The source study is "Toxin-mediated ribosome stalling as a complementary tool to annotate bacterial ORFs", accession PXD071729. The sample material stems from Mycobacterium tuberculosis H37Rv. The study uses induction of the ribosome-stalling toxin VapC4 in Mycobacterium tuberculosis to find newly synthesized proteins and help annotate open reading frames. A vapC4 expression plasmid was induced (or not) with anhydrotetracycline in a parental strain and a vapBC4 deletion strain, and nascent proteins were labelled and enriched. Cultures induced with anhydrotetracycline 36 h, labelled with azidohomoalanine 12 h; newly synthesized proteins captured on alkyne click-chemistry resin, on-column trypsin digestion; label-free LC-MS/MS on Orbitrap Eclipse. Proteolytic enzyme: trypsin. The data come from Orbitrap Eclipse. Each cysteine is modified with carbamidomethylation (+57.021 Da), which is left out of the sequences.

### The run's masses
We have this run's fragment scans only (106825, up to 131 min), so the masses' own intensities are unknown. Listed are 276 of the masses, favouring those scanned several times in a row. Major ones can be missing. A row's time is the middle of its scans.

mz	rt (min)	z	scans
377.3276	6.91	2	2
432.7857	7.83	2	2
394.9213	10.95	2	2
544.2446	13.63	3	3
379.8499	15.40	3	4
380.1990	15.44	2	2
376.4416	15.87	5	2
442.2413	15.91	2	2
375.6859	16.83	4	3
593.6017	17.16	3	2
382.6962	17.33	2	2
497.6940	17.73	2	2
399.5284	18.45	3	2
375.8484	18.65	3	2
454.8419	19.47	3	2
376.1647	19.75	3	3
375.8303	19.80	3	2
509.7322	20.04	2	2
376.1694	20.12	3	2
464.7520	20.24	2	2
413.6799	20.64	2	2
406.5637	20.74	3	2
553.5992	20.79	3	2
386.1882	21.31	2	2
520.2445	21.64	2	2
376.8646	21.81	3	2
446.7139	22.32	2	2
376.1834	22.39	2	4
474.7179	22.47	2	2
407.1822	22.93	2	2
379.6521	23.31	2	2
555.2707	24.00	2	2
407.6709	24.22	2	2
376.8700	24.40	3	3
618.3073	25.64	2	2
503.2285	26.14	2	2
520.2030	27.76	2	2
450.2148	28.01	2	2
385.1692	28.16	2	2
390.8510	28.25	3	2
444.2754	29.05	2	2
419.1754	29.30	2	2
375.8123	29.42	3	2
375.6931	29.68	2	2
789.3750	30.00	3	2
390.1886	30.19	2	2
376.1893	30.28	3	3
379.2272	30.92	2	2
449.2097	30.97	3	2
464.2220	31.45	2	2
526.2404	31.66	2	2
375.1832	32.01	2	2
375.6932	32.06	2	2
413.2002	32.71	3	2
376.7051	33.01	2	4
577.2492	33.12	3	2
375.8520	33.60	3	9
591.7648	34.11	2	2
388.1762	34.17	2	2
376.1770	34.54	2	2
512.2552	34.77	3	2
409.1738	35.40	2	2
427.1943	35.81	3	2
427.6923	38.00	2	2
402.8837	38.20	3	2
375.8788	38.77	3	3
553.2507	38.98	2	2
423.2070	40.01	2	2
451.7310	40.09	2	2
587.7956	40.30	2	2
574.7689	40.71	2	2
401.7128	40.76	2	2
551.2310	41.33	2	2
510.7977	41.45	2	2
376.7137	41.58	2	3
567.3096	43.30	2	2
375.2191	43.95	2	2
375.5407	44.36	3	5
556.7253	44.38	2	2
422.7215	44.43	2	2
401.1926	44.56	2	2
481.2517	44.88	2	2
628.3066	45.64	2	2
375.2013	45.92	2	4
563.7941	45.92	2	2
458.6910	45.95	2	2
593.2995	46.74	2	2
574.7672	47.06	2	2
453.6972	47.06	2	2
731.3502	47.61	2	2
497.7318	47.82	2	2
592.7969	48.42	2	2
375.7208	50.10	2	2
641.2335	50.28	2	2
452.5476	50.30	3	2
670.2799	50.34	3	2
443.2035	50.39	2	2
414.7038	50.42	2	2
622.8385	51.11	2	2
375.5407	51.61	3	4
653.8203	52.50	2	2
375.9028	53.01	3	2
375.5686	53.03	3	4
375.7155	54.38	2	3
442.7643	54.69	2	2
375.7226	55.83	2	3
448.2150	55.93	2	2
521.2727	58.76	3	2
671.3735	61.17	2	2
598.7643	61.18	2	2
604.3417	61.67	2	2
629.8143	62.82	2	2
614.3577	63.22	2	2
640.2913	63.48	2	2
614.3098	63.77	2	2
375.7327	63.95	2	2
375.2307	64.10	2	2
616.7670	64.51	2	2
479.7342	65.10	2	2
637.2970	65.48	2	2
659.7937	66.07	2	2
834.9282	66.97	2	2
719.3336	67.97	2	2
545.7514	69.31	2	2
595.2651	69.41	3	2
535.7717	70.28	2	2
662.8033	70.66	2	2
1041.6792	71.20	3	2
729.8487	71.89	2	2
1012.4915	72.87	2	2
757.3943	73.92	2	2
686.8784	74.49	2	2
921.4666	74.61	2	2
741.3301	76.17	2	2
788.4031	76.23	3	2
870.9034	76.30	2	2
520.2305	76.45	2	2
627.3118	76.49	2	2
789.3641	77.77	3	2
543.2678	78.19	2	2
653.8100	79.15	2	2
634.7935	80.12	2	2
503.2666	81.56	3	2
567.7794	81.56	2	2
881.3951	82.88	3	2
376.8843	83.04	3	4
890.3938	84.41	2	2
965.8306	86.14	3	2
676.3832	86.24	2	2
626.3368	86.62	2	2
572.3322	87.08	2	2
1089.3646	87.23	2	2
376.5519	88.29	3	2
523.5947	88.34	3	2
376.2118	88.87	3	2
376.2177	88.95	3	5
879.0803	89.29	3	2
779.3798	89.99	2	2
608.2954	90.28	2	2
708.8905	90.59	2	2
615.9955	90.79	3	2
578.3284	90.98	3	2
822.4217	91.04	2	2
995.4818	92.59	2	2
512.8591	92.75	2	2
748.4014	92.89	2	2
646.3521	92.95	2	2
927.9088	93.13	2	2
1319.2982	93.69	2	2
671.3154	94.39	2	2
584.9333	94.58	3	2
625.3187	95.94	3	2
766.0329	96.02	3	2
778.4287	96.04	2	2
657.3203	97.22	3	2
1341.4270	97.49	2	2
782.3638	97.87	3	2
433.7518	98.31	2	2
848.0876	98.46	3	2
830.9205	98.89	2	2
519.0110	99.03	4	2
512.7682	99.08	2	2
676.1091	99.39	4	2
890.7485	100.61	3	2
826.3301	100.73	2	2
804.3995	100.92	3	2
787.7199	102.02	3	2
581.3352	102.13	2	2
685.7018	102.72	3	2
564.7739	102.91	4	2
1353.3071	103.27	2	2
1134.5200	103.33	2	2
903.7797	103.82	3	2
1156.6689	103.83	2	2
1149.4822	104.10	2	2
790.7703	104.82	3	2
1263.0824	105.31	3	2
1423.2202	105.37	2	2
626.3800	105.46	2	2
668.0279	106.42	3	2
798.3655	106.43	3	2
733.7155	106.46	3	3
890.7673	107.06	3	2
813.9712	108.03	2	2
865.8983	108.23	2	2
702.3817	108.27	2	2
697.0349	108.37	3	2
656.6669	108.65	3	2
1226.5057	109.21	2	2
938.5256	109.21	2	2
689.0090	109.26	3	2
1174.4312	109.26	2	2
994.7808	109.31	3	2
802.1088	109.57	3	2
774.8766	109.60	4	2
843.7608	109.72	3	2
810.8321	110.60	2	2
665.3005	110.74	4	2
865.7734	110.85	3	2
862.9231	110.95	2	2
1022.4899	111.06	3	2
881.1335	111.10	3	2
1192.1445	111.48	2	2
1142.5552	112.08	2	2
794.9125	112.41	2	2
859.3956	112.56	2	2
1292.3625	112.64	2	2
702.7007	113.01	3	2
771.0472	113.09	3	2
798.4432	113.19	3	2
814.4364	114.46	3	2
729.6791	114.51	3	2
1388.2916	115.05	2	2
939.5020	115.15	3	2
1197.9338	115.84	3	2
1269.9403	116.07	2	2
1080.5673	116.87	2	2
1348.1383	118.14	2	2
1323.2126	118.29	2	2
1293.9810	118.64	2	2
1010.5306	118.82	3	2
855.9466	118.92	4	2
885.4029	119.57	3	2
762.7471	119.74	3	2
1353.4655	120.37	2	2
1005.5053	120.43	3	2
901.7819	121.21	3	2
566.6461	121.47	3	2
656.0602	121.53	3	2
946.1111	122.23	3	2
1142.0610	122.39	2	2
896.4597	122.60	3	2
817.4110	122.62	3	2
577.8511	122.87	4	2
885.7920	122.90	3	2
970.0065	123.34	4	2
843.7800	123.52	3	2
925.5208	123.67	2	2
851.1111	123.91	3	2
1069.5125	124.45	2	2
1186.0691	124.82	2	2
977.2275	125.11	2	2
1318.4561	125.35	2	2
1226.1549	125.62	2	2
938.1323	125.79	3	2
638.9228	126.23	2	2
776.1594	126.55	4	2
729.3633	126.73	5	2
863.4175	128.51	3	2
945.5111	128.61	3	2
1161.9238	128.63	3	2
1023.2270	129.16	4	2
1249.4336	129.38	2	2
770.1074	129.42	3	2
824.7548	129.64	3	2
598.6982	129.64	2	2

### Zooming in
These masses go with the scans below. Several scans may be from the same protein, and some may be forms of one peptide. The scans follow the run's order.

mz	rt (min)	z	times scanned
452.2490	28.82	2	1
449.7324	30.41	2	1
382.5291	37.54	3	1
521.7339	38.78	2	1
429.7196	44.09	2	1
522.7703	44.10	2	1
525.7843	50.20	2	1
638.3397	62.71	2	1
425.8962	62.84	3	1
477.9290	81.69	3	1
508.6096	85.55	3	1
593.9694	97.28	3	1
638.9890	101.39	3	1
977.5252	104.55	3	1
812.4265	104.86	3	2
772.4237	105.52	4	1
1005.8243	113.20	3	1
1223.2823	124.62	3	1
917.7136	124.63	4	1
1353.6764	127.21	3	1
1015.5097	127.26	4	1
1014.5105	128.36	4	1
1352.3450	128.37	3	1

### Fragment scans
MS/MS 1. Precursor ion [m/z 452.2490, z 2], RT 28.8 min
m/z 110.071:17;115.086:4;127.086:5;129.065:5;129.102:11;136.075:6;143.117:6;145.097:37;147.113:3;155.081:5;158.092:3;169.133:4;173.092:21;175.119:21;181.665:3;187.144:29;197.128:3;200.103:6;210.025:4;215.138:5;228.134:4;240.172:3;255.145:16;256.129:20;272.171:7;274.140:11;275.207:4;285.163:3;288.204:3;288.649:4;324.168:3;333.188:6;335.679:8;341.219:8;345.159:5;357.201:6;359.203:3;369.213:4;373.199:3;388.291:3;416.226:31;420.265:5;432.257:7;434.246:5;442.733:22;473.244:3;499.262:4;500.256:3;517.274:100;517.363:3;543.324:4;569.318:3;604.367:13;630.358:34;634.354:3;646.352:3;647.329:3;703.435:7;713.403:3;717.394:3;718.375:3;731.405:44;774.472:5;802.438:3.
Matched peaks:
| m/z | ion |
|---|---|
| 517.274 | y5 |
| 731.405 | y7 |
| 145.097 | a2 |
| 630.358 | y6 |
| 416.226 | y4 |
| 187.144 | int. TI-CO |
| 173.092 | b2 |
| 175.119 | y1 |
| 256.129 | b3-H2O |
| 255.145 | y2-NH3 |
| 274.140 | b3 |
| 272.171 | y2 |
| 357.201 | y7-H2O^2 |
| 200.103 | y4-NH3^2 |
| 215.138 | int. TI |
| 155.081 | b2-H2O |
| 369.213 | b4-H2O |
| 499.262 | y5-H2O |
| 197.128 | int. TI-H2O |
| 359.203 | y3 |
| 802.438 | y8 |
| 158.092 | y1-NH3 |
| 713.403 | y7-H2O |
Rank 1: TATITGSPR (secure)
From: 5-methyltetrahydropteroyltriglutamate--homocysteine methyltransferase (metE, P9WK07)

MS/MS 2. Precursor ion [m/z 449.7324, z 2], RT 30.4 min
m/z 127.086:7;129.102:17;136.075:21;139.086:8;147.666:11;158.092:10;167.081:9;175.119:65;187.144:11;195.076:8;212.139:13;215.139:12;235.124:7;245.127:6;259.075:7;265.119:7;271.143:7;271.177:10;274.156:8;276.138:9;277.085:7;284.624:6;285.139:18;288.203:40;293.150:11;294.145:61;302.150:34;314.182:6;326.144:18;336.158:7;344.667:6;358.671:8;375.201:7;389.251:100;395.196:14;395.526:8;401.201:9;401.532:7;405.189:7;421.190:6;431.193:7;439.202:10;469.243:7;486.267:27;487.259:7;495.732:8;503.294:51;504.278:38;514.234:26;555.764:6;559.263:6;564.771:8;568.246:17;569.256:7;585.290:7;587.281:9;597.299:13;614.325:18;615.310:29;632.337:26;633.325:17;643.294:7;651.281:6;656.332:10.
Matched peaks:
| m/z | ion |
|---|---|
| 175.119 | y1 |
| 288.203 | y2 |
| 215.139 | a2 |
| 293.150 | y4^2 |
| 158.092 | y1-NH3 |
| 271.177 | y2-NH3 |
| 656.332 | y5 |
| 585.290 | y4 |
Rank 1: ELAHCLR (outside chance)
From: Uncharacterized protein Rv2067c (Rv2067c, P9WLL9) (or a close relative), if the peptide is right

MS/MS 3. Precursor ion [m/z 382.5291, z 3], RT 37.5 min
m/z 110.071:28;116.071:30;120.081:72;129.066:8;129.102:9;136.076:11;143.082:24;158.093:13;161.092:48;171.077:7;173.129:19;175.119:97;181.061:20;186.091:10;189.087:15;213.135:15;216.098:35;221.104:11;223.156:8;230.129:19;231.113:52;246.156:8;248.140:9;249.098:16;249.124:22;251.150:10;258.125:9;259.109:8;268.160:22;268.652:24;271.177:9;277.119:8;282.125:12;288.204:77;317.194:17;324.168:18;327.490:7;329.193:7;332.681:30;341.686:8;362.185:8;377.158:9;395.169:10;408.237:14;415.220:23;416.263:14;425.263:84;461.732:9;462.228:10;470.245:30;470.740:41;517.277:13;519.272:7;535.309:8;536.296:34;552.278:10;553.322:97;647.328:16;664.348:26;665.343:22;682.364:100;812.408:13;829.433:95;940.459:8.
Matched peaks:
| m/z | ion |
|---|---|
| 682.364 | y5 |
| 553.322 | y4 |
| 175.119 | y1 |
| 829.433 | y6 |
| 425.263 | y3 |
| 288.204 | y2 |
| 120.081 | imm F |
| 161.092 | a2 |
| 470.740 | y7-NH3^2 |
| 216.098 | int. SQ |
| 536.296 | y4-NH3 |
| 470.245 | y7-H2O^2 |
| 332.681 | y5-H2O^2 |
| 110.071 | imm H |
| 664.348 | y5-H2O |
| 268.652 | y4-NH3^2 |
| 415.220 | y6^2 |
| 665.343 | y5-NH3 |
| 249.124 | int. FE-CO |
| 213.135 | y3^2 |
| 189.087 | b2 |
| 408.237 | y3-NH3 |
| 158.093 | y1-NH3 |
| 812.408 | y6-NH3 |
| 251.150 | int. HL |
| 395.169 | int. EQH |
| 377.158 | int. EQH-H2O |
| 271.177 | y2-NH3 |
| 940.459 | y7-NH3 |
| 341.686 | y5^2 |
| 277.119 | int. FE |
| 223.156 | int. HL-CO |
| 259.109 | int. FE-H2O |
| 535.309 | y4-H2O |
| 171.077 | b2-H2O |
Rank 1: TSQFEQHLR (secure)
From: N5-carboxyaminoimidazole ribonucleotide synthase (purK, P9WHL9)

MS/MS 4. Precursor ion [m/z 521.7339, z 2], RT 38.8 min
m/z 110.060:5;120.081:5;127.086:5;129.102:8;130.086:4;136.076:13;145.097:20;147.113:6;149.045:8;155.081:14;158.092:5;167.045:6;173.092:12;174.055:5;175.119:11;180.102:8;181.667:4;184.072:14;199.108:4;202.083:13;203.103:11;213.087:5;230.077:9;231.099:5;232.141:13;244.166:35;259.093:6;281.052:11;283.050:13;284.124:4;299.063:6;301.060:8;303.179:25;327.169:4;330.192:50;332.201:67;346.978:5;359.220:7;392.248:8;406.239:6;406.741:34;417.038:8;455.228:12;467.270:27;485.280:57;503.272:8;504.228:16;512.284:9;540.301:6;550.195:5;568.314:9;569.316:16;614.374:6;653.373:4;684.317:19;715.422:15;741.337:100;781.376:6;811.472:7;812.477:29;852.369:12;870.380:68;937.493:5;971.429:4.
Matched peaks:
| m/z | ion |
|---|---|
| 741.337 | y6 |
| 870.380 | y7 |
| 303.179 | y3 |
| 145.097 | a2 |
| 684.317 | y5 |
| 504.228 | y4-NH3 |
| 155.081 | b2-H2O |
| 232.141 | y2 |
| 136.076 | imm Y |
| 852.369 | y7-H2O |
| 173.092 | b2 |
| 175.119 | y1 |
| 158.092 | y1-NH3 |
| 284.124 | b3-H2O |
| 971.429 | y8 |
Rank 1: ATEGYW(+31.99)AGR (probable)
From: 5-methyltetrahydropteroyltriglutamate--homocysteine methyltransferase (metE, P9WK07)

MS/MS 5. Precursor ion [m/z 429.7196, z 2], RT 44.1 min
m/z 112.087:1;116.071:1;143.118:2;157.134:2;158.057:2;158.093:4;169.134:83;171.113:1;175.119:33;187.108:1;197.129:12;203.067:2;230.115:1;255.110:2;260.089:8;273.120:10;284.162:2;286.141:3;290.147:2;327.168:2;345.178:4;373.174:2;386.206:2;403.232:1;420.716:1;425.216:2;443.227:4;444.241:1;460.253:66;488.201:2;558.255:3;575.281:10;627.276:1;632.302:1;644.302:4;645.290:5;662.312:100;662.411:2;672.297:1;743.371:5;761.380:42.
Matched peaks:
| m/z | ion |
|---|---|
| 662.312 | y6 |
| 169.134 | a2 |
| 460.253 | y4 |
| 761.380 | y7 |
| 175.119 | y1 |
| 197.129 | b2 |
| 575.281 | y5 |
| 273.120 | y2-NH3 |
| 260.089 | int. SDG |
| 645.290 | y6-NH3 |
| 743.371 | y7-H2O |
| 443.227 | y4-NH3 |
| 644.302 | y6-H2O |
| 158.093 | y1-NH3 |
| 286.141 | int. DGL |
| 558.255 | y5-NH3 |
| 143.118 | int. GL-CO |
| 290.147 | y2 |
| 284.162 | b3 |
| 386.206 | y3-NH3 |
| 373.174 | int. SDGL |
| 203.067 | int. SD |
| 187.108 | int. VS |
| 171.113 | int. GL |
| 420.716 | parent-H2O^2 |
| 403.232 | y3 |
| 112.087 | imm R-NH3 |
Rank 1: PVSDGLDR (secure)
From: 5-methyltetrahydropteroyltriglutamate--homocysteine methyltransferase (metE, P9WK07)

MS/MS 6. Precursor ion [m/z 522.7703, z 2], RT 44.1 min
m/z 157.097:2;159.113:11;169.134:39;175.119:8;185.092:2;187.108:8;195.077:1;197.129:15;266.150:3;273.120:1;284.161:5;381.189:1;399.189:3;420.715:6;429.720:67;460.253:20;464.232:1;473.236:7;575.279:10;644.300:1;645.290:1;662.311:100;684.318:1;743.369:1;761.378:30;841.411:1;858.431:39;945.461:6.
Relative to scan 5, the neutral mass is about 186.10 Da heavier. Recurring here: scan 5's y1, y4, y5, y6 and y7.
Matched peaks:
| m/z | ion |
|---|---|
| 662.311 | y6 |
| 429.720 | y8^2 |
| 169.134 | int. PV-CO |
| 858.431 | y8 |
| 761.378 | y7 |
| 460.253 | y4 |
| 197.129 | int. PV |
| 159.113 | a2 |
| 575.279 | y5 |
| 187.108 | b2 |
| 175.119 | y1 |
| 473.236 | y9^2 |
| 420.715 | y8-H2O^2 |
| 945.461 | y9 |
| 284.161 | b3 |
| 266.150 | b3-H2O |
| 399.189 | int. PVSD |
| 157.097 | int. SP-CO |
| 185.092 | int. SP |
| 645.290 | y6-NH3 |
| 464.232 | y9-H2O^2 |
| 743.369 | y7-H2O |
| 841.411 | y8-NH3 |
| 644.300 | y6-H2O |
| 273.120 | y2-NH3 |
| 381.189 | y7^2 |
Rank 1: VSPVSDGLDR (secure)
From: 5-methyltetrahydropteroyltriglutamate--homocysteine methyltransferase (metE, P9WK07)

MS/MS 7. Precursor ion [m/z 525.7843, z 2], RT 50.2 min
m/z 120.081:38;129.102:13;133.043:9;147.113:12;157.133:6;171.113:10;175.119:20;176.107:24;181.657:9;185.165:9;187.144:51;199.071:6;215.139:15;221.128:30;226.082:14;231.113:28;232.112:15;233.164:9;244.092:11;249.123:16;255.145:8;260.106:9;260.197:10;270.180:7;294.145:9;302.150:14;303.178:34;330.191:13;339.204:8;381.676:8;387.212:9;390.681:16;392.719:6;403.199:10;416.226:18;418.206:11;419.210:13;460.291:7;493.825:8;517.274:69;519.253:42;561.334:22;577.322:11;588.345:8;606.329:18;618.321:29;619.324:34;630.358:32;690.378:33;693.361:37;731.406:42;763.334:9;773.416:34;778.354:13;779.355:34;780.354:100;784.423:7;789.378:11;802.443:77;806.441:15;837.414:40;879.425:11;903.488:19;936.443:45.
Against scan 1, this peptide measures about 147.07 Da heavier. Shared peaks include scan 1's y1, y4, y5, y6, y7 and y8.
Matched peaks:
| m/z | ion |
|---|---|
| 802.443 | y8 |
| 517.274 | y5 |
| 731.406 | y7 |
| 120.081 | imm F |
| 630.358 | y6 |
| 221.128 | a2 |
| 231.113 | b2-H2O |
| 175.119 | y1 |
| 903.488 | y9 |
| 416.226 | y4 |
| 249.123 | b2 |
| 302.150 | b3-H2O |
| 403.199 | b4-H2O |
| 255.145 | y2-NH3 |
| 392.719 | y8-H2O^2 |
Rank 1: FTATITGSPR (secure)
From: 5-methyltetrahydropteroyltriglutamate--homocysteine methyltransferase (metE, P9WK07)

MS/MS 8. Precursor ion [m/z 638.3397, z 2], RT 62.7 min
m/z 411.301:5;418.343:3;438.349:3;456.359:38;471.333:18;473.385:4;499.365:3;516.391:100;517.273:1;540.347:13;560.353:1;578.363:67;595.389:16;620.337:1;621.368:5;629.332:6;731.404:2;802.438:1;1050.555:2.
Compared with scan 7, this peptide measures about 225.11 Da heavier. Recurring here: scan 7's y5, y7 and y8.
Matched peaks:
| m/z | ion |
|---|---|
| 629.332 | parent-H2O^2 |
| 731.404 | y7 |
| 1050.555 | y10 |
| 517.273 | y5 |
| 802.438 | y8 |
Rank 1: QPFTATITGSPR (probable)
From: 5-methyltetrahydropteroyltriglutamate--homocysteine methyltransferase (metE, P9WK07)

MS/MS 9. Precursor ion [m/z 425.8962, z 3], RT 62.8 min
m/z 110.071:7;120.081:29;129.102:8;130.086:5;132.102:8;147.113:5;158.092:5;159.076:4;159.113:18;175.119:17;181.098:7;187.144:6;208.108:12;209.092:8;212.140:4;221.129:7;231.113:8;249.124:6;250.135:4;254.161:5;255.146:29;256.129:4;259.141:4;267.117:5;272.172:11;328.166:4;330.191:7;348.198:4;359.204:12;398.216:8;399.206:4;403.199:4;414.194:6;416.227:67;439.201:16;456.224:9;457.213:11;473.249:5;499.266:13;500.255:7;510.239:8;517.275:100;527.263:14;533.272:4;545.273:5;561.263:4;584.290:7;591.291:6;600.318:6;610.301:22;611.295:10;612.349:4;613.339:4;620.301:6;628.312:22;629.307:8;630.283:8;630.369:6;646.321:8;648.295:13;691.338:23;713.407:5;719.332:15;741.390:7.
Against scan 7, the neutral mass is about 225.11 Da heavier. The peaks in common include that scan's y1, y4 and y5.
Matched peaks:
| m/z | ion |
|---|---|
| 517.275 | y5 |
| 416.227 | y4 |
| 120.081 | imm F |
| 255.146 | y2-NH3 |
| 628.312 | b6-H2O |
| 175.119 | y1 |
| 527.263 | b5-H2O |
| 499.266 | y5-H2O |
| 208.108 | b2-H2O |
| 359.204 | y3 |
| 272.172 | y2 |
| 457.213 | b4-NH3 |
| 456.224 | b4-H2O |
| 209.092 | b2-NH3 |
| 646.321 | b6 |
| 398.216 | y4-H2O |
| 231.113 | int. FT-H2O |
| 221.129 | int. FT-CO |
| 741.390 | b7-H2O |
| 249.124 | int. FT |
| 254.161 | y2-H2O |
| 545.273 | b5 |
| 158.092 | y1-NH3 |
| 159.076 | int. TG |
| 612.349 | y6-H2O |
| 250.135 | y5-H2O^2 |
| 259.141 | y5^2 |
Rank 1: QPFTATITGSPR (secure)
From: 5-methyltetrahydropteroyltriglutamate--homocysteine methyltransferase (metE, P9WK07)

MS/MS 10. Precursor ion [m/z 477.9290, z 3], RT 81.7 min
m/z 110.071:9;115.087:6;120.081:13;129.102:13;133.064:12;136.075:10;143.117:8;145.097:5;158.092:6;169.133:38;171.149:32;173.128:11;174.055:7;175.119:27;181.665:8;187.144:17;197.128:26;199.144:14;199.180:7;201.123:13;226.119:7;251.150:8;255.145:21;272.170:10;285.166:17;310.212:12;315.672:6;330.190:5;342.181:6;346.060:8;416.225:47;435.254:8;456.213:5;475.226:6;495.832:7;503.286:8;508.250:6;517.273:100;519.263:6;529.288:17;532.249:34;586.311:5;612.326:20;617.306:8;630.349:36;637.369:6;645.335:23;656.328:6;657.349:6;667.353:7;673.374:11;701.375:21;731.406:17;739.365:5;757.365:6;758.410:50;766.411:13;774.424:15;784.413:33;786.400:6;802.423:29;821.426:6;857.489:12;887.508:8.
Compared with scan 9, this peptide measures about 156.10 Da heavier. The peaks in common include that scan's y1, y2, y4 and y5. Shifted by that mass: scan 9's b5 to 701.375 (b6 here), b6 to 802.423 (b7 here).
Matched peaks:
| m/z | ion |
|---|---|
| 517.273 | y5 |
| 416.225 | y4 |
| 630.349 | y6 |
| 784.413 | b7-H2O |
| 802.423 | b7 |
| 175.119 | y1 |
| 255.145 | y2-NH3 |
| 701.375 | b6 |
| 612.326 | b5-H2O |
| 731.406 | y7 |
| 285.166 | b2 |
| 529.288 | b4 |
| 774.424 | a7 |
| 120.081 | imm F |
| 673.374 | a6 |
| 272.170 | y2 |
| 226.119 | int. QP |
| 158.092 | y1-NH3 |
| 315.672 | b5^2 |
| 342.181 | y3-NH3 |
Rank 1: RQPFTATITGSPR (secure)
From: 5-methyltetrahydropteroyltriglutamate--homocysteine methyltransferase (metE, P9WK07)

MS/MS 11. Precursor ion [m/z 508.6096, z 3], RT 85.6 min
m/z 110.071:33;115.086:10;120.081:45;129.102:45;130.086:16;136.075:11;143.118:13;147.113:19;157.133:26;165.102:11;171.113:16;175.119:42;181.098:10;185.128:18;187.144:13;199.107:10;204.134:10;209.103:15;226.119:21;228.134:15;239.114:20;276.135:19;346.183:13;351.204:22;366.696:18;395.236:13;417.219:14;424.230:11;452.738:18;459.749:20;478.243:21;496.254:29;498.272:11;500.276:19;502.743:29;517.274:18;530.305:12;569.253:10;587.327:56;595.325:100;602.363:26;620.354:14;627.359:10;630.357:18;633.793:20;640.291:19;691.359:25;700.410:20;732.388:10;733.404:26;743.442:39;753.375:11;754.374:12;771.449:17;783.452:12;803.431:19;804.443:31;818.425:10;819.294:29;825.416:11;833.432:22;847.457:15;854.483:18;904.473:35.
Matched peaks:
| m/z | ion |
|---|---|
| 587.327 | y5 |
| 175.119 | y1 |
| 110.071 | imm H |
| 700.410 | y6 |
| 640.291 | b6 |
| 771.449 | y7 |
| 530.305 | y4 |
| 753.375 | b7 |
| 569.253 | b5 |
Rank 1: MTHQAAIALGQNLR (secure)
From: N5-carboxyaminoimidazole ribonucleotide synthase (purK, P9WHL9)
Likely co-fragmented peptide: IATHPFFGK (2+, m/z 509.28): y1 147.113, b2 185.128, y2 204.134, y3 351.204, y4 498.272, y5 595.325, y6 732.388, y7 833.432, y8 904.473

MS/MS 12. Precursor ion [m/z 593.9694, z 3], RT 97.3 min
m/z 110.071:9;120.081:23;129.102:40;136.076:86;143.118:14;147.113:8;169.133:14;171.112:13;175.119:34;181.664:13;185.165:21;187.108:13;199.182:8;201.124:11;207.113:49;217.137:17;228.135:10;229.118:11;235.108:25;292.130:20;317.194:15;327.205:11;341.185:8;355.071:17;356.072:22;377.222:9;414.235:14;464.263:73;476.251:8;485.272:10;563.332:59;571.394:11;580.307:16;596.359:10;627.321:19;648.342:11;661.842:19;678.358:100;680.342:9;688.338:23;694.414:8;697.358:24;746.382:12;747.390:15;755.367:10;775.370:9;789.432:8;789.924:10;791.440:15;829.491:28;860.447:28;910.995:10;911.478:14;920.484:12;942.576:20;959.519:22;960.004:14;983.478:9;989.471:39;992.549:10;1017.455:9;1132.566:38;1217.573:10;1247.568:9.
Matched peaks:
| m/z | ion |
|---|---|
| 678.358 | y6 |
| 136.076 | imm Y |
| 464.263 | y4 |
| 563.332 | y5 |
| 207.113 | a2 |
| 989.471 | b9 |
| 1132.566 | y10 |
| 175.119 | y1 |
| 235.108 | b2 |
| 120.081 | imm F |
| 688.338 | y12^2 |
| 292.130 | b3 |
| 317.194 | y3 |
| 791.440 | y7 |
| 414.235 | int. GIKD |
| 143.118 | int. GI-CO |
| 171.112 | int. GI |
| 920.484 | y8 |
| 648.342 | b6 |
| 201.124 | int. ID-CO |
| 229.118 | int. ID |
| 1217.573 | b11 |
| 341.185 | int. KDP |
Rank 1: YAGIKDPDEIDVFAAR (secure)
From: N5-carboxyaminoimidazole ribonucleotide synthase (purK, P9WHL9)

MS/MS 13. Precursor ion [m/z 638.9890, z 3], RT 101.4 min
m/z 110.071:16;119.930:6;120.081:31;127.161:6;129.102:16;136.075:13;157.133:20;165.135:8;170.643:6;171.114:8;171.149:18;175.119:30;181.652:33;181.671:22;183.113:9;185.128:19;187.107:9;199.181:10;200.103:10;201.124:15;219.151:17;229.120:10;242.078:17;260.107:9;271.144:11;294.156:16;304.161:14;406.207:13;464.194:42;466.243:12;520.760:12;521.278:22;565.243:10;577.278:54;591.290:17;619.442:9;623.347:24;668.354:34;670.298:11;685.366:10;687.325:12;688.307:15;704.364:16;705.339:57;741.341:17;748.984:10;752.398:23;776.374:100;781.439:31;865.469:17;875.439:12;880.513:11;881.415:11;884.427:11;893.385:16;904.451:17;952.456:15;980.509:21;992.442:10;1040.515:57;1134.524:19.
Matched peaks:
| m/z | ion |
|---|---|
| 776.374 | y6 |
| 705.339 | y5 |
| 1040.515 | b10 |
| 577.278 | y4 |
| 464.194 | y3 |
| 668.354 | b6 |
| 781.439 | b7 |
| 120.081 | imm F |
| 175.119 | y1 |
| 521.278 | b5 |
| 1134.524 | y10 |
| 129.102 | a2 |
| 294.156 | b3 |
| 110.071 | imm H |
| 688.307 | y5-NH3 |
| 304.161 | y2 |
| 875.439 | y7 |
| 520.760 | b10^2 |
| 687.325 | y5-H2O |
| 200.103 | int. AQ |
| 171.114 | int. LG |
Rank 1: VGHINFLGSDVAQLCER (secure)
From: N5-carboxyaminoimidazole ribonucleotide synthase (purK, P9WHL9)

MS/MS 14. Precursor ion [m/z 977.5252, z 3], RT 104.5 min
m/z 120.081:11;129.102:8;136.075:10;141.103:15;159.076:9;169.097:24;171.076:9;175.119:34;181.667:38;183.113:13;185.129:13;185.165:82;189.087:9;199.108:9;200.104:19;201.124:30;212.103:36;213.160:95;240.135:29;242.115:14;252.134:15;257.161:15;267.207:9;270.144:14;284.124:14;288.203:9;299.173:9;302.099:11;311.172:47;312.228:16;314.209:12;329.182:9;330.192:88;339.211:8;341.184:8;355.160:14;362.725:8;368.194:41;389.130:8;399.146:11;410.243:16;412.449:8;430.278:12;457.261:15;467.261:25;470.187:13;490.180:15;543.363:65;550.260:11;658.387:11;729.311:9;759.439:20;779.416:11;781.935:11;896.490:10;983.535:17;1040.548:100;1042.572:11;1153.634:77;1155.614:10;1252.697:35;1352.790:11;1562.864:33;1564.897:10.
Matched peaks:
| m/z | ion |
|---|---|
| 1040.548 | y10 |
| 213.160 | b2 |
| 185.165 | a2 |
| 1153.634 | y11 |
| 543.363 | y5 |
| 311.172 | int. PNV |
| 368.194 | int. PAAQ |
| 212.103 | int. PN |
| 1252.697 | y12 |
| 175.119 | y1 |
| 1562.864 | y15 |
| 201.124 | int. VT |
| 240.135 | int. PAA |
| 467.261 | int. PAAQV |
| 169.097 | int. PA |
| 759.439 | y7 |
| 200.104 | int. AQ |
| 983.535 | y9 |
| 410.243 | int. PNVV |
| 312.228 | b3 |
| 141.103 | int. PA-CO |
| 284.124 | int. DPA |
| 355.160 | int. DPAA |
| 183.113 | int. VT-H2O |
| 185.129 | int. LA |
| 314.209 | int. LVT |
| 430.278 | y4 |
| 658.387 | y6 |
| 302.099 | int. ADD |
| 781.935 | y15^2 |
| 896.490 | y8 |
| 199.108 | int. TP |
| 299.173 | int. AQV |
| 159.076 | int. SA |
| 171.076 | int. TS-H2O |
| 288.203 | y2 |
| 189.087 | int. TS |
| 329.182 | int. QVT |
| 389.130 | int. SADD |
Rank 1: VLVTSADDPAAQVTPNVVIGSHTDLAALR (secure)
From: N5-carboxyaminoimidazole ribonucleotide synthase (purK, P9WHL9)

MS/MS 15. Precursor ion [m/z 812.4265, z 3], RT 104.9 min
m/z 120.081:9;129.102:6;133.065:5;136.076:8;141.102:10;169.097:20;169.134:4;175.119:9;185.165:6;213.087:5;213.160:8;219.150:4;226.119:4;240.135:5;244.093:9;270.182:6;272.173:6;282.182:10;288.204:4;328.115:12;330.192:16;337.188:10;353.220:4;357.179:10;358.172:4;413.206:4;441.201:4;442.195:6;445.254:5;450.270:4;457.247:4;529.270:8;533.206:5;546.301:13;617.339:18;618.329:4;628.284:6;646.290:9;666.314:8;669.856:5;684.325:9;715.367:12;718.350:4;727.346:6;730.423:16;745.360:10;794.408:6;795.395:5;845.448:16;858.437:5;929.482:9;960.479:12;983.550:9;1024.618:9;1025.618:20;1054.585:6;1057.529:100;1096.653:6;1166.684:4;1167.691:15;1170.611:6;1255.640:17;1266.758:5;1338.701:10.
Matched peaks:
| m/z | ion |
|---|---|
| 1057.529 | y10 |
| 169.097 | int. AP |
| 617.339 | y6 |
| 730.423 | y7 |
| 845.448 | y8 |
| 546.301 | y5 |
| 328.115 | int. PDD |
| 960.479 | y9 |
| 745.360 | b7 |
| 141.102 | int. AP-CO |
| 337.188 | int. APAP |
| 1338.701 | y13 |
| 282.182 | int. IAP |
| 175.119 | y1 |
| 929.482 | b9 |
| 646.290 | b6 |
| 213.160 | int. VL |
| 529.270 | y10^2 |
| 185.165 | int. VL-CO |
| 727.346 | b7-H2O |
| 1170.611 | y11 |
| 628.284 | b6-H2O |
| 533.206 | b5 |
| 240.135 | int. APA |
| 445.254 | y4 |
| 669.856 | y13^2 |
| 858.437 | b8 |
| 213.087 | int. PD |
| 353.220 | int. IAPA |
| 450.270 | int. PAPAL |
| 441.201 | int. LPDD |
Rank 1: DGTCVLVIAPAPALPDDLATAAQR (secure)
From: N5-carboxyaminoimidazole ribonucleotide synthase (purK, P9WHL9)

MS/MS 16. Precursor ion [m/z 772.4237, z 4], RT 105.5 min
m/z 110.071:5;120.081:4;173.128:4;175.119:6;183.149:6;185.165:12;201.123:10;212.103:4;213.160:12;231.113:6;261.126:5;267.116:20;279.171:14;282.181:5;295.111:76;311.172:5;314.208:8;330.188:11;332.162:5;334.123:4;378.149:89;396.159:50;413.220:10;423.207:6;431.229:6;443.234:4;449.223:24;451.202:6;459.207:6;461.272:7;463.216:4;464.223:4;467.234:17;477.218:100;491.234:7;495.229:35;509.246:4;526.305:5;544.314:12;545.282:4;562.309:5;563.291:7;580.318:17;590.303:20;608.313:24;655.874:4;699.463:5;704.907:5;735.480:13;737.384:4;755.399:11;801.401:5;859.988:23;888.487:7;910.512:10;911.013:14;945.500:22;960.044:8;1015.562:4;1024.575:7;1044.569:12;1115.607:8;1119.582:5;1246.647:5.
Relative to scan 14, the neutral mass is about 156.11 Da heavier. The peaks in common include scan 14's b2 and y1. Shifted by that mass, divided by the ion's charge: that scan's y5 to 699.463 (y6 here), y15^2 to 859.988 (y16^2 here).
Matched peaks:
| m/z | ion |
|---|---|
| 859.988 | y16^2 |
| 911.013 | y17^2 isotope |
| 185.165 | a2 |
| 213.160 | b2 |
| 910.512 | y17^2 |
| 960.044 | y18^2 |
| 175.119 | y1 |
| 801.401 | b8 |
| 110.071 | imm H |
| 699.463 | y6 |
| 704.907 | y13^2 |
| 1015.562 | y19-NH3^2 |
Rank 1: VLVTSADDPAAQVTPNVVIGSHTDLAALRR (probable)
From: N5-carboxyaminoimidazole ribonucleotide synthase (purK, P9WHL9)
Likely co-fragmented peptide: LSVMAVGGELVDISR (2+, m/z 773.42): b2 201.123, y9 945.500, y10 1044.569, y11 1115.607, y12 1246.647

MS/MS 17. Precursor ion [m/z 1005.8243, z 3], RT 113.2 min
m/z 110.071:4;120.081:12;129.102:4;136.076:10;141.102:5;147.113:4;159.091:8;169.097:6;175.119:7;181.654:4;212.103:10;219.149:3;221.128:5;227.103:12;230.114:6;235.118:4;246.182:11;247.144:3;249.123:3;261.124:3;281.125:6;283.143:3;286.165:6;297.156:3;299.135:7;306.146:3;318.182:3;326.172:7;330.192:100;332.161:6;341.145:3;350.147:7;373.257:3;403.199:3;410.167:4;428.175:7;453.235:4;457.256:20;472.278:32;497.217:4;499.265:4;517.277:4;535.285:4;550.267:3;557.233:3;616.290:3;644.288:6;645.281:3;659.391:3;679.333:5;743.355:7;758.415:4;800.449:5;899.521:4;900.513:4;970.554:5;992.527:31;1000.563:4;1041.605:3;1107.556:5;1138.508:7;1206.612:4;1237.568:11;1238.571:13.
Matched peaks:
| m/z | ion |
|---|---|
| 472.278 | y4 |
| 1238.571 | b10 isotope |
| 120.081 | imm F |
| 1237.568 | b10 |
| 246.182 | y2 |
| 136.076 | imm Y |
| 743.355 | int. PHDFFV |
| 299.135 | int. PNS |
| 326.172 | int. PEV |
| 1138.508 | b9 |
| 428.175 | int. PNSE |
| 350.147 | int. PHD |
| 169.097 | b2 |
| 332.161 | b3 |
| 644.288 | int. PHDFF |
| 281.125 | int. PNS-H2O |
| 800.449 | y7 |
| 970.554 | y9 |
| 141.102 | a2 |
| 129.102 | y1-H2O |
| 497.217 | int. PHDF |
| 899.521 | y8 |
| 147.113 | y1 |
| 110.071 | imm H |
| 306.146 | int. YAA |
| 1041.605 | y10 |
Rank 1: APYYPHDFFVPNSEFYAAVNTLPEVK (probable)
From: Uncharacterized protein Rv2067c (Rv2067c, P9WLL9) (or a close relative)

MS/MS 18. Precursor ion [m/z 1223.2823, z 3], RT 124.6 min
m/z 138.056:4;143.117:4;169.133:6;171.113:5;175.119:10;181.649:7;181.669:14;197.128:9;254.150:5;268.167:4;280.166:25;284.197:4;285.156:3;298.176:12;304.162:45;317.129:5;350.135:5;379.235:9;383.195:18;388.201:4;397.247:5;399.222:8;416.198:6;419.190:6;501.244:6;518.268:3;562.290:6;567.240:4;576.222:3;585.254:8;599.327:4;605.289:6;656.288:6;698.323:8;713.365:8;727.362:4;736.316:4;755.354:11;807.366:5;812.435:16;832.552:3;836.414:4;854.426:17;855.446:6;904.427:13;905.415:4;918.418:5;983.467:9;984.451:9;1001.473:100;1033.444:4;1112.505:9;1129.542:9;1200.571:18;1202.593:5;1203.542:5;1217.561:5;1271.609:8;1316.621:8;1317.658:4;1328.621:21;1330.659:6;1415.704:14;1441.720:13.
Matched peaks:
| m/z | ion |
|---|---|
| 1001.473 | y9 |
| 304.162 | y2 |
| 280.166 | int. PVT-H2O |
| 1328.621 | y13 |
| 1200.571 | y11 |
| 383.195 | int. PLGD |
| 854.426 | y17-H2O^2 |
| 1415.704 | b14 |
| 904.427 | y8 |
| 1441.720 | y14 |
| 298.176 | int. PVT |
| 175.119 | y1 |
| 197.128 | int. VP |
| 1129.542 | y10 |
| 984.451 | y9-NH3 |
| 1112.505 | y10-NH3 |
| 983.467 | y9-H2O |
| 585.254 | int. PLGDSD |
| 399.222 | b4 |
| 1271.609 | y12 |
| 1316.621 | b13 |
| 605.289 | y5 |
| 419.190 | y3 |
| 501.244 | y9^2 |
| 416.198 | int. VMAN |
| 562.290 | b5 |
| 169.133 | int. VP-CO |
| 171.113 | b2 |
| 397.247 | int. VPVT |
| 807.366 | y7 |
| 1217.561 | b12 |
| 317.129 | int. MAN |
| 284.197 | b3 |
| 599.327 | int. PVTVMA |
| 143.117 | a2 |
| 736.316 | y6 |
| 268.167 | int. PLG |
| 285.156 | int. ANV |
Rank 1: AVLDYPLGDSDAVVPVTVMANVLGAAQPPAMSVDER (secure)
From: N5-carboxyaminoimidazole ribonucleotide synthase (purK, P9WHL9)

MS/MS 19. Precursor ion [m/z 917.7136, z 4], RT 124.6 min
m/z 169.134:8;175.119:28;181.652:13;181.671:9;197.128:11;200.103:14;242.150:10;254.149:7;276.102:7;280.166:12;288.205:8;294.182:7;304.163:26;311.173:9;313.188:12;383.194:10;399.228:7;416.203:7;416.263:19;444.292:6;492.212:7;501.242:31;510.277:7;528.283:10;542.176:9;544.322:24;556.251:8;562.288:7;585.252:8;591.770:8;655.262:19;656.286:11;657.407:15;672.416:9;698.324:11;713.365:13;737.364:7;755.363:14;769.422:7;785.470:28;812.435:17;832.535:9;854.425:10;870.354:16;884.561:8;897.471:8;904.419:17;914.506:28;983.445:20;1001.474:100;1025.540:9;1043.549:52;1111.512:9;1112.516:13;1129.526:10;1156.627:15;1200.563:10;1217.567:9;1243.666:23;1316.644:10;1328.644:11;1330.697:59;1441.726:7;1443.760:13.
The same neutral mass as scan 18, in a different charge state and at about the same time. The peaks in common include that scan's y2, y8, y9, y9^2, y10, y11, y13 and y14.
Matched peaks:
| m/z | ion |
|---|---|
| 1001.474 | y9 |
| 501.242 | y9^2 |
| 175.119 | y1 |
| 304.163 | y2 |
| 904.419 | y8 |
| 200.103 | int. GAA |
| 1112.516 | y10-NH3 |
| 313.188 | int. LGAA |
| 1328.644 | y13 |
| 1129.526 | y10 |
| 242.150 | int. LGA |
| 854.425 | y17-H2O^2 |
| 1200.563 | y11 |
| 1316.644 | b13 |
| 528.283 | int. PVTVM |
| 383.194 | int. PLGD |
| 1111.512 | y10-H2O |
| 1217.567 | b12 |
| 585.252 | int. PLGDSD |
| 1441.726 | y14 |
| 399.228 | b4 |
| 562.288 | b5 |
Rank 1: AVLDYPLGDSDAVVPVTVMANVLGAAQPPAMSVDER (probable)
From: N5-carboxyaminoimidazole ribonucleotide synthase (purK, P9WHL9)

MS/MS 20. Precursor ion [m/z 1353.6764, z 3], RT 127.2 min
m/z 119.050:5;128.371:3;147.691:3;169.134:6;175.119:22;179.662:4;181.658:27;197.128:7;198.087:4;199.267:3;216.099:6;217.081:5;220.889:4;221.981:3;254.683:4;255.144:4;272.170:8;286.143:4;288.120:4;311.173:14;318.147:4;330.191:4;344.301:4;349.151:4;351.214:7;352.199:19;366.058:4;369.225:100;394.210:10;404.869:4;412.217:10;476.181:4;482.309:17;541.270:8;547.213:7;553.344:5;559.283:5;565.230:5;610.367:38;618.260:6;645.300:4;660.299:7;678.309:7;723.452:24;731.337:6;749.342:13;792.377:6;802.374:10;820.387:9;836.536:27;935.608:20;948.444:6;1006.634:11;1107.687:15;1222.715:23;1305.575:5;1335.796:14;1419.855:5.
Matched peaks:
| m/z | ion |
|---|---|
| 369.225 | y3 |
| 610.367 | y6 |
| 836.536 | y8 |
| 723.452 | y7 |
| 1222.715 | y12 |
| 175.119 | y1 |
| 935.608 | y9 |
| 352.199 | y3-NH3 |
| 482.309 | y4 |
| 1107.687 | y11 |
| 311.173 | int. PVN |
| 1335.796 | y13 |
| 749.342 | b7 |
| 1006.634 | y10 |
| 412.217 | int. PVNT |
| 802.374 | b8-H2O |
| 820.387 | b8 |
| 272.170 | y2 |
| 547.213 | b5-H2O |
| 351.214 | y3-H2O |
| 197.128 | int. VP |
| 660.299 | b6-H2O |
| 678.309 | b6 |
| 216.099 | int. NT |
| 169.134 | int. VP-CO |
| 948.444 | b10 |
| 731.337 | b7-H2O |
| 217.081 | b2 |
| 553.344 | y5 |
| 565.230 | b5 |
| 476.181 | b4-H2O |
| 255.144 | y2-NH3 |
| 349.151 | int. W(+3.99)SA |
| 198.087 | int. NT-H2O |
| 288.120 | int. DTA |
Rank 1: DTW(+3.99)SALAAAGLDSVPVNTFSYYDQM(+15.99)LDTAVLLGALPPR (probable)
From: 5-methyltetrahydropteroyltriglutamate--homocysteine methyltransferase (metE, P9WK07)

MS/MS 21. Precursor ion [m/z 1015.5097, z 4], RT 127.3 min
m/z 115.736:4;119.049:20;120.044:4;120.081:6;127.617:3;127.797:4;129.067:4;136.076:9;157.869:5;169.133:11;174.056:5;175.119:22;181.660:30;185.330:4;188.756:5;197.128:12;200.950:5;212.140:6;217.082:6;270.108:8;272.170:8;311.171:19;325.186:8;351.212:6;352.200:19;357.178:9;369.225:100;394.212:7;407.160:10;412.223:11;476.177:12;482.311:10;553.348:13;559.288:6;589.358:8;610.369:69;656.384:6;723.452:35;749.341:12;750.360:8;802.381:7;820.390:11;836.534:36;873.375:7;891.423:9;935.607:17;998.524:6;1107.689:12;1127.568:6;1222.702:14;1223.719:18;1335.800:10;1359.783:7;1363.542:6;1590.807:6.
Matched peaks:
| m/z | ion |
|---|---|
| 369.225 | y3 |
| 610.369 | y6 |
| 836.534 | y8 |
| 723.452 | y7 |
| 175.119 | y1 |
| 352.200 | y3-NH3 |
| 311.171 | int. PVN |
| 935.607 | y9 |
| 1222.702 | y12 |
| 553.348 | y5 |
| 749.341 | b7 |
| 476.177 | b4-H2O |
| 197.128 | int. VP |
| 1107.689 | y11 |
| 820.390 | b8 |
| 412.223 | int. PVNT |
| 169.133 | int. VP-CO |
| 1335.800 | y13 |
| 407.160 | b3 |
| 482.311 | y4 |
| 136.076 | imm Y |
| 891.423 | b9 |
| 357.178 | int. AGLD |
| 272.170 | y2 |
| 802.381 | b8-H2O |
| 559.288 | int. PVNTF |
| 217.082 | b2 |
| 120.081 | imm F |
| 351.212 | y3-H2O |
| 129.067 | int. AG |
Rank 1: DTW(+3.99)SALAAAGLDSVPVNTFSYYDQM(+15.99)LDTAVLLGALPPR (uncertain)
From: 5-methyltetrahydropteroyltriglutamate--homocysteine methyltransferase (metE, P9WK07), if the peptide is right

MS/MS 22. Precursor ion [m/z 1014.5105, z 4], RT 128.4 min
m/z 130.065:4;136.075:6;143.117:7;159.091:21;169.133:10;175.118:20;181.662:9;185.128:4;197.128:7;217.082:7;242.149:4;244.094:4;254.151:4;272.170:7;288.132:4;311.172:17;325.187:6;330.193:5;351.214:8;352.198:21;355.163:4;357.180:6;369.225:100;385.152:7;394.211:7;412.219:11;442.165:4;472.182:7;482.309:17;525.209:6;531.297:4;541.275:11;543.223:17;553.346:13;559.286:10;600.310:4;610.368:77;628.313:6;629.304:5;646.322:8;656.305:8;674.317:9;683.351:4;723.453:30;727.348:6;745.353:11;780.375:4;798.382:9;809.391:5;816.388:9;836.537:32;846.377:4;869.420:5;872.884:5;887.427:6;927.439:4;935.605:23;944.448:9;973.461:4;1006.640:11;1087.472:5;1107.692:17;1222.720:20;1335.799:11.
Against scan 20, the neutral mass is about 3.99 Da lighter. Shared peaks include scan 20's y6, y7, y8, y9, y10, y11, y12 and y13. Moved by the same mass: that scan's b6 to 674.317, b7 to 745.353, b8 to 816.388, b10 to 944.448.
Matched peaks:
| m/z | ion |
|---|---|
| 369.225 | y3 |
| 610.368 | y6 |
| 836.537 | y8 |
| 723.453 | y7 |
| 935.605 | y9 |
| 352.198 | y3-NH3 |
| 159.091 | imm W |
| 1222.720 | y12 |
| 175.118 | y1 |
| 482.309 | y4 |
| 1107.692 | y11 |
| 543.223 | b5-H2O |
| 311.172 | int. PVN |
| 553.346 | y5 |
| 412.219 | int. PVNT |
| 1006.640 | y10 |
| 1335.799 | y13 |
| 745.353 | b7 |
| 169.133 | int. VP-CO |
| 559.286 | int. PVNTF |
| 816.388 | b8 |
| 798.382 | b8-H2O |
| 944.448 | b10 |
| 674.317 | b6 |
| 646.322 | a6 |
| 656.305 | b6-H2O |
| 351.214 | y3-H2O |
| 217.082 | b2 |
| 197.128 | int. VP |
| 472.182 | b4-H2O |
| 385.152 | b3-H2O |
| 272.170 | y2 |
| 136.075 | imm Y |
| 727.348 | b7-H2O |
| 887.427 | b9 |
| 357.180 | int. AGLD |
| 869.420 | b9-H2O |
| 244.094 | int. DQ |
| 242.149 | int. AGL |
| 288.132 | int. TW |
| 185.128 | int. AL |
Rank 1: DTWSALAAAGLDSVPVNTFSYYDQM(+15.99)LDTAVLLGALPPR (secure)
From: 5-methyltetrahydropteroyltriglutamate--homocysteine methyltransferase (metE, P9WK07)

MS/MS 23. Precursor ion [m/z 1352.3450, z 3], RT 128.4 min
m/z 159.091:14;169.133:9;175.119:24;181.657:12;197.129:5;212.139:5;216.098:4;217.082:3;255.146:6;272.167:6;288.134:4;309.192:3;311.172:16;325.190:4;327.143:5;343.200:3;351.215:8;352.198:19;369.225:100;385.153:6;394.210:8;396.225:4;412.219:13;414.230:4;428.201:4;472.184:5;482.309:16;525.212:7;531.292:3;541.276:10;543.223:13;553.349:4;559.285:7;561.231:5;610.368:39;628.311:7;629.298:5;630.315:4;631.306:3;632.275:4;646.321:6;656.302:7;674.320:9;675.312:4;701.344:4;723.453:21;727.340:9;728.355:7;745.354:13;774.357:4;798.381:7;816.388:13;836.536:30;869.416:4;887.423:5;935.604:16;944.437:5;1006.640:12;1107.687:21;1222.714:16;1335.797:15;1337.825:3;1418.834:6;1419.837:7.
The same neutral mass as scan 22, at another charge and at about the same time. Recurring here: scan 22's y6, y7, y8, y9, y10, y11, y12 and y13.
Matched peaks:
| m/z | ion |
|---|---|
| 369.225 | y3 |
| 610.368 | y6 |
| 836.536 | y8 |
| 175.119 | y1 |
| 723.453 | y7 |
| 1107.687 | y11 |
| 352.198 | y3-NH3 |
| 311.172 | int. PVN |
| 1222.714 | y12 |
| 482.309 | y4 |
| 935.604 | y9 |
| 1335.797 | y13 |
| 159.091 | imm W |
| 543.223 | b5-H2O |
| 745.354 | b7 |
| 816.388 | b8 |
| 412.219 | int. PVNT |
| 1006.640 | y10 |
| 727.340 | b7-H2O |
| 674.320 | b6 |
| 169.133 | int. VP-CO |
| 351.215 | y3-H2O |
| 798.381 | b8-H2O |
| 559.285 | int. PVNTF |
| 1419.837 | y14-CH4SO isotope |
| 656.302 | b6-H2O |
| 385.153 | b3-H2O |
| 1418.834 | y14-CH4SO |
| 646.321 | a6 |
| 255.146 | y2-NH3 |
| 887.423 | b9 |
| 472.184 | b4-H2O |
| 197.129 | int. VP |
| 561.231 | b5 |
| 553.349 | y5 |
| 288.134 | int. TW |
| 216.098 | int. NT |
| 869.416 | b9-H2O |
| 217.082 | b2 |
| 343.200 | int. SALA |
Rank 1: DTWSALAAAGLDSVPVNTFSYYDQM(+15.99)LDTAVLLGALPPR (secure)
From: 5-methyltetrahydropteroyltriglutamate--homocysteine methyltransferase (metE, P9WK07)

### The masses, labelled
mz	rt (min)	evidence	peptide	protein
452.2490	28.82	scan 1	TATITGSPR	metE
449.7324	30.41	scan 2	ELAHCLR (only a guess)	Rv2067c (or a close relative), if the peptide is right
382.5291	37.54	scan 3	TSQFEQHLR	purK
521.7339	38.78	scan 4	ATEGYW(+31.99)AGR	metE
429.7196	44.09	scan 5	PVSDGLDR	metE
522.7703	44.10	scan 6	VSPVSDGLDR	metE
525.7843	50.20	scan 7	FTATITGSPR	metE
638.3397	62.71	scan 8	QPFTATITGSPR	metE
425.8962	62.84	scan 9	QPFTATITGSPR	metE
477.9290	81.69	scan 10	RQPFTATITGSPR	metE
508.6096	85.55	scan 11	MTHQAAIALGQNLR	purK
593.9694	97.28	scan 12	YAGIKDPDEIDVFAAR	purK
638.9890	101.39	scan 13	VGHINFLGSDVAQLCER	purK
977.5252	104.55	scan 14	VLVTSADDPAAQVTPNVVIGSHTDLAALR	purK
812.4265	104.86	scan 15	DGTCVLVIAPAPALPDDLATAAQR	purK
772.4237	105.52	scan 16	VLVTSADDPAAQVTPNVVIGSHTDLAALRR	purK
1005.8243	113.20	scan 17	APYYPHDFFVPNSEFYAAVNTLPEVK	Rv2067c (or a close relative)
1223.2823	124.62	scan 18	AVLDYPLGDSDAVVPVTVMANVLGAAQPPAMSVDER	purK
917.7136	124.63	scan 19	AVLDYPLGDSDAVVPVTVMANVLGAAQPPAMSVDER	purK
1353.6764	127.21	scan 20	DTW(+3.99)SALAAAGLDSVPVNTFSYYDQM(+15.99)LDTAVLLGALPPR	metE
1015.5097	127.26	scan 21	DTW(+3.99)SALAAAGLDSVPVNTFSYYDQM(+15.99)LDTAVLLGALPPR (only a guess)	metE, if the peptide is right
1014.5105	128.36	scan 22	DTWSALAAAGLDSVPVNTFSYYDQM(+15.99)LDTAVLLGALPPR	metE
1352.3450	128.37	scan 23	DTWSALAAAGLDSVPVNTFSYYDQM(+15.99)LDTAVLLGALPPR	metE

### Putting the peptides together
- Scans 1, 4, 5, 6, 7, 8, 9, 10, 20, 22 and 23: 8 peptides of 5-methyltetrahydropteroyltriglutamate--homocysteine methyltransferase (metE, P9WK07). These scans cover residues 7-19, 29-37 and 53-100 of its 759 residues. Scan 21 may belong here too.
- Scans 3, 11, 12, 13, 14, 15, 16, 18 and 19: 8 peptides of N5-carboxyaminoimidazole ribonucleotide synthase (purK, P9WHL9). These scans cover residues 31-74, 134-149, 227-250, 299-343 and 369-385 of its 429 residues.